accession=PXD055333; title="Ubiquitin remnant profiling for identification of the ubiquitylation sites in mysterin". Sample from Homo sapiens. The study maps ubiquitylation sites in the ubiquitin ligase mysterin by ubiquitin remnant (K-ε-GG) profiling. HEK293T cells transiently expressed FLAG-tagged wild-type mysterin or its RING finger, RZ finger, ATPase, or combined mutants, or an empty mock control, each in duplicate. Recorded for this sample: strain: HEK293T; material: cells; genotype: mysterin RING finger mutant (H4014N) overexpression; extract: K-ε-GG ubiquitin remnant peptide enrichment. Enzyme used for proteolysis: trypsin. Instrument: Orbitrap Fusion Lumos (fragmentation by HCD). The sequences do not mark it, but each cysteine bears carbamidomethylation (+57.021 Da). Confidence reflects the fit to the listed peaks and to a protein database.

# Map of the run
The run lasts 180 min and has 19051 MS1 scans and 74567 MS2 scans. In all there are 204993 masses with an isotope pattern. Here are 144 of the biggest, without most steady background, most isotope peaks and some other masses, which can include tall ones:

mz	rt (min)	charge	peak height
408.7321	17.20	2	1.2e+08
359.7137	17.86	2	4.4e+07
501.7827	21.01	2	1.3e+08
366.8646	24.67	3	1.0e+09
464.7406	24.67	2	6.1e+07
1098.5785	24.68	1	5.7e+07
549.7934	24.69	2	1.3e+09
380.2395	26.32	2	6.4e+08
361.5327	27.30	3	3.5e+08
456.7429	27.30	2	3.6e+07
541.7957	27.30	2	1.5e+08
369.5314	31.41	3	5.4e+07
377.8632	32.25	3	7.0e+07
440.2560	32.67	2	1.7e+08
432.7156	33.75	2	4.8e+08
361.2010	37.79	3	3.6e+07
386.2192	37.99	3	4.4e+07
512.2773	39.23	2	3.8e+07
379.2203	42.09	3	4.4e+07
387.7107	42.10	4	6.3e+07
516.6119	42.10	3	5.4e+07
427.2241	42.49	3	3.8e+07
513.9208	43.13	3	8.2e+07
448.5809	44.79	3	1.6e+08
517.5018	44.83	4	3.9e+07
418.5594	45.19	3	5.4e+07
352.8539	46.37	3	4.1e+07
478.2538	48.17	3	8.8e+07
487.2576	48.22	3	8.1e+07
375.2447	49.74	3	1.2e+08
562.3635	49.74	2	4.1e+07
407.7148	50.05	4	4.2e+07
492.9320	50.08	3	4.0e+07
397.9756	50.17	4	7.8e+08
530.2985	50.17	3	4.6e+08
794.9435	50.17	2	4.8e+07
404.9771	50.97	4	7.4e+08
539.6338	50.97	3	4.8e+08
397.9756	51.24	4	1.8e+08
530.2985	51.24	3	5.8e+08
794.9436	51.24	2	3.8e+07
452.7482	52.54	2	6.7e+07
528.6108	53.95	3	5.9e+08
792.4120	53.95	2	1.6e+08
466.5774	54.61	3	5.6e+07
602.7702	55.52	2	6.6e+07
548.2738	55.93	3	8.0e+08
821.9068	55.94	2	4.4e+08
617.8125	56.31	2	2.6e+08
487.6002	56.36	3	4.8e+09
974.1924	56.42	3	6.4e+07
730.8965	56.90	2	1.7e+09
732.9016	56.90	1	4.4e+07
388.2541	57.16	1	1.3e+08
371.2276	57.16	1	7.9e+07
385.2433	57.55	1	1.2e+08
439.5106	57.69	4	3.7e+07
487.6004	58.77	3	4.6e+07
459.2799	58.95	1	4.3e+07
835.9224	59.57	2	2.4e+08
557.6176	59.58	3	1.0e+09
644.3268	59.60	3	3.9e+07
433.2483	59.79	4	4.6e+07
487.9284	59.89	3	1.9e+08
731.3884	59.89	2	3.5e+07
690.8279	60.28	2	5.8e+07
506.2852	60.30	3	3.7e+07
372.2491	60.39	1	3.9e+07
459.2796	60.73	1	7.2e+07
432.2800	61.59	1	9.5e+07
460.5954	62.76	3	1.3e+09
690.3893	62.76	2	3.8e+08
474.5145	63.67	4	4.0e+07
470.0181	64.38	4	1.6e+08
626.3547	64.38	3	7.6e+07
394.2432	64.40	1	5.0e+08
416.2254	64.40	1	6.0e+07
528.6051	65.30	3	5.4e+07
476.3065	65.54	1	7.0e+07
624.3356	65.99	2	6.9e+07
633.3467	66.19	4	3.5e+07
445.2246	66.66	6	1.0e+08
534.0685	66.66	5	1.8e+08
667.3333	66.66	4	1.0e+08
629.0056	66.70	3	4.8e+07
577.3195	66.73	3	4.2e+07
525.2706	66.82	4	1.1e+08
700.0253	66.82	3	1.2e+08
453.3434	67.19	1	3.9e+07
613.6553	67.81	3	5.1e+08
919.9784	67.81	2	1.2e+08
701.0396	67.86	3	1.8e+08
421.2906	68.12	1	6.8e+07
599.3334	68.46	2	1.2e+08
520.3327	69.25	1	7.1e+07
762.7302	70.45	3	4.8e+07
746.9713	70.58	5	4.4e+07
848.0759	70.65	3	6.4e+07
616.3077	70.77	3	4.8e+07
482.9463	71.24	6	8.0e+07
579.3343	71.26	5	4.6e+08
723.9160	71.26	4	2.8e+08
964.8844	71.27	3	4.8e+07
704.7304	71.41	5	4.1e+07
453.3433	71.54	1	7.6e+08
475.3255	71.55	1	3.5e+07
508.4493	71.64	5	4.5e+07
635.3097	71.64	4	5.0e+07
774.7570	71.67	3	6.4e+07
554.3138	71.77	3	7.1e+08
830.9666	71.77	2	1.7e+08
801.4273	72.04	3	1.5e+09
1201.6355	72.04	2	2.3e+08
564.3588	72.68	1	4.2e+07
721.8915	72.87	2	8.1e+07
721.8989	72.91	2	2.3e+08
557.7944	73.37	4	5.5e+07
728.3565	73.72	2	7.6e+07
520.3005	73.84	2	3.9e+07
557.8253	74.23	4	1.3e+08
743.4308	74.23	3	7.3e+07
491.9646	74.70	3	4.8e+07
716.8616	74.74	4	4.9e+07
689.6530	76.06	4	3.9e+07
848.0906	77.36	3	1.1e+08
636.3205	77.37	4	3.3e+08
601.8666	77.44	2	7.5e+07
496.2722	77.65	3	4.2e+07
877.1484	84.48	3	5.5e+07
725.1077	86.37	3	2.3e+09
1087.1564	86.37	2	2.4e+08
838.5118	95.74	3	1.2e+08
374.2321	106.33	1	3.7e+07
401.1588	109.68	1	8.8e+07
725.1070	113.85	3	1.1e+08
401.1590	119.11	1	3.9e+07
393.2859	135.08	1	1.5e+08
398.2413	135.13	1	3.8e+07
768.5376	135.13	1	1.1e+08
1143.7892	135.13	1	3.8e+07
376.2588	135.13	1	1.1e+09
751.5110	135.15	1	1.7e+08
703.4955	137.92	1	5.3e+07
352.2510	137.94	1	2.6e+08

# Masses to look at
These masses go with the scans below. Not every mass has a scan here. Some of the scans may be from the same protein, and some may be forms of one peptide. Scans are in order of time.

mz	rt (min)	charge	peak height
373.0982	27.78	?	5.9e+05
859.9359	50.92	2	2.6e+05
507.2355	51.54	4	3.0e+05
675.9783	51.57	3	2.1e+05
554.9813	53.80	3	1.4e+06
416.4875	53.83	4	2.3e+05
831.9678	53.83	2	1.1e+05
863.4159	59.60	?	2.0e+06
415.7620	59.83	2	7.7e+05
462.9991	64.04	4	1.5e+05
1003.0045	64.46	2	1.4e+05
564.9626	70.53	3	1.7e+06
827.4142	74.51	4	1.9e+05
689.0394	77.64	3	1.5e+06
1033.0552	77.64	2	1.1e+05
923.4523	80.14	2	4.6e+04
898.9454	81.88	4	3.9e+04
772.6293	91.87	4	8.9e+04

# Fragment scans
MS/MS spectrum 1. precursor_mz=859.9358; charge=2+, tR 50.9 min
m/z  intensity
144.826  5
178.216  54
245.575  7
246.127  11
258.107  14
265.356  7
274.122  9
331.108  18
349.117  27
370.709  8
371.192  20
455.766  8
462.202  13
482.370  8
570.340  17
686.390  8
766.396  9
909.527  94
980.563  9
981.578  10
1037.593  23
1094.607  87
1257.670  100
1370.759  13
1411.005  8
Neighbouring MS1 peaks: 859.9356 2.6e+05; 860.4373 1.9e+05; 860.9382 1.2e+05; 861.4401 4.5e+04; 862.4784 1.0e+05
Suggested sequence: STCIYGGAPK[GG]GPQIR
Reliability: almost certain
Protein: Probable ATP-dependent RNA helicase DDX5 (DDX5, P17844) (or a close relative)
Ions assigned:
246.13: int CI-CO
274.12: int CI
331.11: b_3-H2O
349.12: b_3
462.20: b_4
570.34: y_5
909.53: y_7
980.56: y_8
1037.59: y_9
1094.61: y_10
1257.67: y_11
1370.76: y_12

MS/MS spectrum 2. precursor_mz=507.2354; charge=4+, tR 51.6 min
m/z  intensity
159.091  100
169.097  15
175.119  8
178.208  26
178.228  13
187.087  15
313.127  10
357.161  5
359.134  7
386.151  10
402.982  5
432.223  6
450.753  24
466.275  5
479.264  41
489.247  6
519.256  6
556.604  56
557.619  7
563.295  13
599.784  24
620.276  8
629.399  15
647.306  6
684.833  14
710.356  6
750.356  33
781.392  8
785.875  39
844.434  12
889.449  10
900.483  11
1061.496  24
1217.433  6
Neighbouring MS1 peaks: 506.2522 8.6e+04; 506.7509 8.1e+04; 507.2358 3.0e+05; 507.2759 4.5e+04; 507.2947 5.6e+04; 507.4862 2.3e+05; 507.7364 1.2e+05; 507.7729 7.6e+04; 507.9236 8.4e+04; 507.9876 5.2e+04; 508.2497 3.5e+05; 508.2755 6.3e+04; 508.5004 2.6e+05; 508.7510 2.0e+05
Suggested sequence: DGWPAMGIHGDK[GG]SQQER
Reliability: almost certain
Protein: Probable ATP-dependent RNA helicase DDX5 (DDX5, P17844)
Ions assigned:
159.09: W immonium
169.10: int PA
175.12: y_1
357.16: int PAMG
359.13: b_3
432.22: y_3
556.60: y_14(3+)
599.78: y_9(2+)
647.31: y_5
684.83: y_11(2+)
750.36: y_12(2+)
785.88: y_13(2+)
889.45: y_6
1061.50: y_8

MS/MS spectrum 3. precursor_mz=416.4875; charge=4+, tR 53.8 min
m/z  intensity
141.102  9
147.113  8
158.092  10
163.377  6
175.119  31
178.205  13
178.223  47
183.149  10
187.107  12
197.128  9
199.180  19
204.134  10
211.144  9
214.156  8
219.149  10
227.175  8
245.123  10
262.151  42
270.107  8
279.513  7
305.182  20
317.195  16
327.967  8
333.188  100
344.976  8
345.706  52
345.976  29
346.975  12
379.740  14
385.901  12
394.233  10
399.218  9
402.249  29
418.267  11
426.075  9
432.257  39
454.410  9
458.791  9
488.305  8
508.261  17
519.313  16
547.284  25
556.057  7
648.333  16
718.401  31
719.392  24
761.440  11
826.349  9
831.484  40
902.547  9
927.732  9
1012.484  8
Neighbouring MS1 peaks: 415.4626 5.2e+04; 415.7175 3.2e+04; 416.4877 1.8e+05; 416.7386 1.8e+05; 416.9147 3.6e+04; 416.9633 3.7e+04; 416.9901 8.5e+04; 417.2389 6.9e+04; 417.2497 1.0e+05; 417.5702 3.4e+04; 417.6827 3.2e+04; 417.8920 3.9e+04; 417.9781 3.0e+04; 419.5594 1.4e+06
Suggested sequence: HGK[GG]APILIATDVASR
Reliability: almost certain
Protein: Probable ATP-dependent RNA helicase DDX5 (DDX5, P17844)
Ions assigned:
158.09: y_1-NH3
175.12: y_1
245.12: y_2-NH3
262.15: y_2
333.19: y_3
432.26: y_4
508.26: b_4
547.28: y_5
648.33: y_6
718.40: b_6
831.48: b_7

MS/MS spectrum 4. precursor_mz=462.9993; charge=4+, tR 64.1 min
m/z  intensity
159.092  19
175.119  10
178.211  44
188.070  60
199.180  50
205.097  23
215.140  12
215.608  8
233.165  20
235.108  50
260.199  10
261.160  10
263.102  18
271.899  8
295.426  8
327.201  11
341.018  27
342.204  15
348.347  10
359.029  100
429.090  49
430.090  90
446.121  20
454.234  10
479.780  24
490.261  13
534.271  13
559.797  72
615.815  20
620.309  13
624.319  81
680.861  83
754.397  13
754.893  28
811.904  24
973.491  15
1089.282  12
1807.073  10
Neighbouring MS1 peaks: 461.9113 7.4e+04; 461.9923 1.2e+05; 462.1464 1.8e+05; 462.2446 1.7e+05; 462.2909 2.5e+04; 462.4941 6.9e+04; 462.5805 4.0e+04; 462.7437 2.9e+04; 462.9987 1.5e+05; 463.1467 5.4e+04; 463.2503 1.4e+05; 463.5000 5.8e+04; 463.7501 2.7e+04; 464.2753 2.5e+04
Suggested sequence: LIDFLECGK[GG]TNLRR
Reliability: almost certain
Protein: Probable ATP-dependent RNA helicase DDX5 (DDX5, P17844)
Ions assigned:
175.12: y_1
199.18: a_2
342.20: b_3
454.23: y_10(3+)
479.78: y_7(2+)
559.80: y_8(2+)
615.82: y_9-NH3(2+)
624.32: y_9(2+)
680.86: y_10(2+)
754.40: y_11(2+)
811.90: y_12(2+)

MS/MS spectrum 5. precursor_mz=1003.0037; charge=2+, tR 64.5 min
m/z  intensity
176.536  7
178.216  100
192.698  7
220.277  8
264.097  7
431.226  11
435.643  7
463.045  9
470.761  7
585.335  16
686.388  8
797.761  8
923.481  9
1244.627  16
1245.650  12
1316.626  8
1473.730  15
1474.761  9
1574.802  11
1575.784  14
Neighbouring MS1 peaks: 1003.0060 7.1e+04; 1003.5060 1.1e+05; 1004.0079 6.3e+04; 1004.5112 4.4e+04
Suggested sequence: STK[GG]TGTAYTFFTPNNIK
Reliability: highly likely
Protein: Probable ATP-dependent RNA helicase DDX5 (DDX5, P17844)
Ions assigned:
431.23: b_3
585.34: y_5
686.39: y_6
1244.63: y_10
1473.73: y_13
1574.80: y_14

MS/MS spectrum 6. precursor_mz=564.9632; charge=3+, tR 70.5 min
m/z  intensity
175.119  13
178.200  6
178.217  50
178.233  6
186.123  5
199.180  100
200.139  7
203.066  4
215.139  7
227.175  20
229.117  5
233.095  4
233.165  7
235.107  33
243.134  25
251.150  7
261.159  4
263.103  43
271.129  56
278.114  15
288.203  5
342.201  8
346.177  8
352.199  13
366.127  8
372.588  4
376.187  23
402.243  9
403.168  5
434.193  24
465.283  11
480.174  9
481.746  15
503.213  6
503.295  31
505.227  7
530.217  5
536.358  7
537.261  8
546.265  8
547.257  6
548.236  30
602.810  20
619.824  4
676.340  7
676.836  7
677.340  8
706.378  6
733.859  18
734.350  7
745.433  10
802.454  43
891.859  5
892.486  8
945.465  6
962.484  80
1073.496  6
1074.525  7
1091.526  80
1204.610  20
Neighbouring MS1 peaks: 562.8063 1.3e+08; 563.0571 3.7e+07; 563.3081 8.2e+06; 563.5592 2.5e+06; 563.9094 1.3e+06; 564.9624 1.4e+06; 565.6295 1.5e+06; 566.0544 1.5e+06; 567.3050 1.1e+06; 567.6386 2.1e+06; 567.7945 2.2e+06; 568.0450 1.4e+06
Compared with scan 4, this peptide measures about 156.10 Da lighter. The peaks in common include scan 4's b_3 and y_1. Shifted by that mass, divided by the ion's charge: scan 4's y_8(2+) to 481.75 (y_7(2+) here), y_9(2+) to 546.27 (y_8(2+) here), y_10(2+) to 602.81 (y_9(2+) here), y_11(2+) to 676.34 (y_10(2+) here), y_12(2+) to 733.86 (y_11(2+) here).
Suggested sequence: LIDFLECGK[GG]TNLR
Reliability: almost certain
Protein: Probable ATP-dependent RNA helicase DDX5 (DDX5, P17844)
Ions assigned:
175.12: y_1
199.18: a_2
215.14: int LE-CO
227.18: b_2
229.12: int ID
233.17: int FL-CO
235.11: int DF-CO
243.13: int LE
261.16: int FL
263.10: int DF
288.20: y_2
342.20: b_3
376.19: int IDF
402.24: y_3
481.75: y_7(2+)
503.30: y_4
505.23: int DFLE
537.26: y_8-H2O(2+)
546.27: y_8(2+)
602.81: y_9(2+)
676.34: y_10(2+)
676.84: y_10(2+)+i
677.34: y_10(2+)+2i
733.86: y_11(2+)
745.43: y_5
802.45: y_6
945.47: y_7-NH3
962.48: y_7
1091.53: y_8
1204.61: y_9

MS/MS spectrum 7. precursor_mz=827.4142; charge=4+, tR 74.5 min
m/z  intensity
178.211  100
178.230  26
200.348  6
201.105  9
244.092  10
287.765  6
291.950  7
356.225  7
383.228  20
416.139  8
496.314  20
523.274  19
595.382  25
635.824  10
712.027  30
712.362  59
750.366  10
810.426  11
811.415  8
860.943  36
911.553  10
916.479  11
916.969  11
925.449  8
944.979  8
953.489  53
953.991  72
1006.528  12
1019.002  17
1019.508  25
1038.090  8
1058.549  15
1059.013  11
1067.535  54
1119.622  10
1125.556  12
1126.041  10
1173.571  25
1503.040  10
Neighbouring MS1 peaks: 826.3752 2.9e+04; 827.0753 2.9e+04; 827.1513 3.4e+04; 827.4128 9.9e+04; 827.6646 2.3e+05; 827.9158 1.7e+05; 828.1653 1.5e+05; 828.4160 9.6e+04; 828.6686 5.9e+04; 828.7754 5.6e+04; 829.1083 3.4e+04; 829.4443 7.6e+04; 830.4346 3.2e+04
Suggested sequence: TPALIVYGDQDPMGQTSFEHLK[GG]QLPNHR
Reliability: highly likely
Protein: Putative protein-lysine deacylase ABHD14B (ABHD14B, Q96IU4)
Ions assigned:
244.09: int DQ
383.23: b_4
416.14: int GDQD
496.31: b_5
523.27: y_4
595.38: b_6
712.03: y_17(3+)
712.36: y_17(3+)+i
750.37: y_18(3+)
810.43: y_12(2+)
860.94: y_13(2+)
944.98: y_15-NH3(2+)
953.49: y_15(2+)
953.99: y_15(2+)+i
1019.00: y_16(2+)
1019.51: y_16(2+)+i
1058.55: b_10
1059.01: y_17-NH3(2+)
1067.54: y_17(2+)
1173.57: b_11

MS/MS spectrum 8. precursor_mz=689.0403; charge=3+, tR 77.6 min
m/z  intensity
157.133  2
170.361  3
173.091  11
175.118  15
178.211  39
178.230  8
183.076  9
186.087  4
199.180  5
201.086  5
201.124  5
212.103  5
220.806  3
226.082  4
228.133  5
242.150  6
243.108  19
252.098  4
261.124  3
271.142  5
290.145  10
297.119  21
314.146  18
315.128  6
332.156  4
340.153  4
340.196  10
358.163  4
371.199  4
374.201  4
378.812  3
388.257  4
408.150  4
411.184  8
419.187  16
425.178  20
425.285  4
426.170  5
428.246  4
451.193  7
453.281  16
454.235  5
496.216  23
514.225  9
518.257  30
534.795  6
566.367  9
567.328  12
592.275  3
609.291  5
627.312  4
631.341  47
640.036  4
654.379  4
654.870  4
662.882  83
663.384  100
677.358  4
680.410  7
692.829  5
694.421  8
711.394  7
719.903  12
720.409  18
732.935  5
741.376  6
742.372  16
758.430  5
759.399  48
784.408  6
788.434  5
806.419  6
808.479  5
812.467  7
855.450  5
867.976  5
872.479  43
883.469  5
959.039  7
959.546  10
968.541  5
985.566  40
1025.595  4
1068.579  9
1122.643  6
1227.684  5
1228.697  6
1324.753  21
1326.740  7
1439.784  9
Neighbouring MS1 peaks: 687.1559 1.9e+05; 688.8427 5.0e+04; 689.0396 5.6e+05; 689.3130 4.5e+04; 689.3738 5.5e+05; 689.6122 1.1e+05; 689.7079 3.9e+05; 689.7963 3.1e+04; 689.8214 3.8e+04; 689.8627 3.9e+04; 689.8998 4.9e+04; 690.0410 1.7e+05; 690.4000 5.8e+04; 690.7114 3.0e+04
Suggested sequence: EANQAINPK[GG]LLQLVEDR
Reliability: almost certain
Protein: Probable ATP-dependent RNA helicase DDX5 (DDX5, P17844)
Ions assigned:
173.09: a_2
175.12: y_1
183.08: b_2-H2O
186.09: int AN
201.09: b_2
212.10: int NP
228.13: int IN
242.15: int LQ
243.11: int NQ
290.15: y_2
297.12: b_3-H2O
314.15: int ANQ
315.13: b_3
340.20: int PK[GG]
371.20: y_6-H2O(2+)
419.19: y_3
425.18: b_4-H2O
453.28: int PK[GG]L
496.22: b_5-H2O
514.23: b_5
518.26: y_4
566.37: int PK[GG]LL
567.33: int INPK[GG]
609.29: b_6-H2O
627.31: b_6
631.34: y_5
662.88: y_10(2+)
663.38: y_10(2+)+i
694.42: int PK[GG]LLQ
711.39: y_11-NH3(2+)
719.90: y_11(2+)
720.41: y_11(2+)+i
742.37: y_6-NH3
759.40: y_6
855.45: y_7-NH3
872.48: y_7
968.54: y_16(2+)
985.57: y_8
1324.75: y_10

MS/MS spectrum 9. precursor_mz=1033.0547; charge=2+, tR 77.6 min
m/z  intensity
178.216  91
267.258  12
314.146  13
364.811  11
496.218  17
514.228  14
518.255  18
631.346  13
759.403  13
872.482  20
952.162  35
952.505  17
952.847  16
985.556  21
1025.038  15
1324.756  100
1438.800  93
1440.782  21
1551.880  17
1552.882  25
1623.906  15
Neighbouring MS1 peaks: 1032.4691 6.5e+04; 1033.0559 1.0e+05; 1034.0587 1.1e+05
The same neutral mass as scan 8, in a different charge state and at about the same time. Recurring here: that scan's b_5, y_4, y_5, y_6, y_7, y_8 and y_10.
Suggested sequence: EANQAINPK[GG]LLQLVEDR
Reliability: almost certain
Protein: Probable ATP-dependent RNA helicase DDX5 (DDX5, P17844)
Ions assigned:
314.15: int ANQ
496.22: b_5-H2O
514.23: b_5
518.26: y_4
631.35: y_5
759.40: y_6
872.48: y_7
985.56: y_8
1324.76: y_10
1438.80: y_11
1551.88: y_12
1552.88: y_12+i

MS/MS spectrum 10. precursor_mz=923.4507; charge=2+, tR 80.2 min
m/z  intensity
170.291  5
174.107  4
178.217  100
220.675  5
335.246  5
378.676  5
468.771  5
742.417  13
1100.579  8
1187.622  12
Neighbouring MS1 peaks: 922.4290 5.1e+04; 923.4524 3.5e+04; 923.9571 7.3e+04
Suggested sequence: [Gln->pyro-Glu]-QTLM[Oxidation]WSATWPK[GG]EVR
Reliability: about even
Protein: Probable ATP-dependent RNA helicase DDX5 (DDX5, P17844) (or a close relative), if the peptide is right
Ions assigned:
742.42: y_5
1100.58: y_8
1187.62: y_9

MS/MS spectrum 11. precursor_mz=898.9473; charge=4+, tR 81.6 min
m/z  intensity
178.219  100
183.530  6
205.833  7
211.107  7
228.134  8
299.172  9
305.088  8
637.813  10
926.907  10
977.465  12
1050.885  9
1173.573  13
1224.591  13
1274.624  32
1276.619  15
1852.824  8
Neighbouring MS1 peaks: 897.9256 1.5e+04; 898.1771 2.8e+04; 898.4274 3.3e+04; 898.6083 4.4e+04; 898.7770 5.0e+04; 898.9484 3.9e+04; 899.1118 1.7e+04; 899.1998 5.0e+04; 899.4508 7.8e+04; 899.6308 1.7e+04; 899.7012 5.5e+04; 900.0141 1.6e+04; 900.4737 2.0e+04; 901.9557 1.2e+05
Suggested sequence: INAANYASVK[GG]TPALIVYGDQDPMGQTSFEHLK
Reliability: about even
Protein: Putative protein-lysine deacylase ABHD14B (ABHD14B, Q96IU4), if the peptide is right
Ions assigned:
211.11: b_2-NH3
228.13: b_2
299.17: b_3
637.81: y_11(2+)
926.91: y_16(2+)
1173.57: y_21(2+)
1274.62: y_11
1852.82: y_16

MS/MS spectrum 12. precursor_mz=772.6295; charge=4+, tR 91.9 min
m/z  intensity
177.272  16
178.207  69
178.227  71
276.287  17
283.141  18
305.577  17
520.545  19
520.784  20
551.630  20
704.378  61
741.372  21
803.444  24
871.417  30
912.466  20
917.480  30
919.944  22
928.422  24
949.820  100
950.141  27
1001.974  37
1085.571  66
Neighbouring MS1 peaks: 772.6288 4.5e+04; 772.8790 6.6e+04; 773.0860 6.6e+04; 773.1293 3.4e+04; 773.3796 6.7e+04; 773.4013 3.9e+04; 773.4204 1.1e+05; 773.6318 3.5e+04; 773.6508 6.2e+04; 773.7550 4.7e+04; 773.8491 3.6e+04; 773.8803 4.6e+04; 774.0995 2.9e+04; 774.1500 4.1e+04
Suggested sequence: GHNCPK[GG]PVLNFYEANFPANVMDVIAR
Reliability: about even
Protein: Probable ATP-dependent RNA helicase DDX5 (DDX5, P17844), if the peptide is right
Ions assigned:
283.14: int PAN
704.38: y_6
803.44: y_7
871.42: b_14(2+)
917.48: y_8
919.94: y_16-H2O(2+)
928.42: b_15(2+)
1001.97: b_16(2+)
1085.57: y_10

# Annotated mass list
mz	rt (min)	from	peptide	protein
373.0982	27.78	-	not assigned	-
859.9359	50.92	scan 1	STCIYGGAPK[GG]GPQIR	DDX5 (or a close relative)
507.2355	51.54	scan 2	DGWPAMGIHGDK[GG]SQQER	DDX5
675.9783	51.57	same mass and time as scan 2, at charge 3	DGWPAMGIHGDK[GG]SQQER	DDX5
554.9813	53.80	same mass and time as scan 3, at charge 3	HGK[GG]APILIATDVASR	DDX5
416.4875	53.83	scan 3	HGK[GG]APILIATDVASR	DDX5
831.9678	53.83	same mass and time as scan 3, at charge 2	HGK[GG]APILIATDVASR	DDX5
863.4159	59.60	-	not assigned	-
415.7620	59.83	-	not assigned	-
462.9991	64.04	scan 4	LIDFLECGK[GG]TNLRR	DDX5
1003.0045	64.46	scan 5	STK[GG]TGTAYTFFTPNNIK	DDX5
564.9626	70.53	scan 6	LIDFLECGK[GG]TNLR	DDX5
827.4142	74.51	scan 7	TPALIVYGDQDPMGQTSFEHLK[GG]QLPNHR	ABHD14B
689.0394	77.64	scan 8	EANQAINPK[GG]LLQLVEDR	DDX5
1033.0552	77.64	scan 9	EANQAINPK[GG]LLQLVEDR	DDX5
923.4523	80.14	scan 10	[Gln->pyro-Glu]-QTLM[Oxidation]WSATWPK[GG]EVR (uncertain)	DDX5 (or a close relative), if the peptide is right
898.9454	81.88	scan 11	INAANYASVK[GG]TPALIVYGDQDPMGQTSFEHLK (uncertain)	ABHD14B, if the peptide is right
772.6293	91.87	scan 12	GHNCPK[GG]PVLNFYEANFPANVMDVIAR (uncertain)	DDX5, if the peptide is right

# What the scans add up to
- Scans 1, 2, 3, 4, 5, 6, 8 and 9: 7 peptides of Probable ATP-dependent RNA helicase DDX5 (DDX5, P17844). These scans cover residues 198-212, 228-241, 364-380, 389-403, 435-451 and 462-478 of its 614 residues. 1 of the peptides could also come from a close relative. Scans 10 and 12 may belong here too.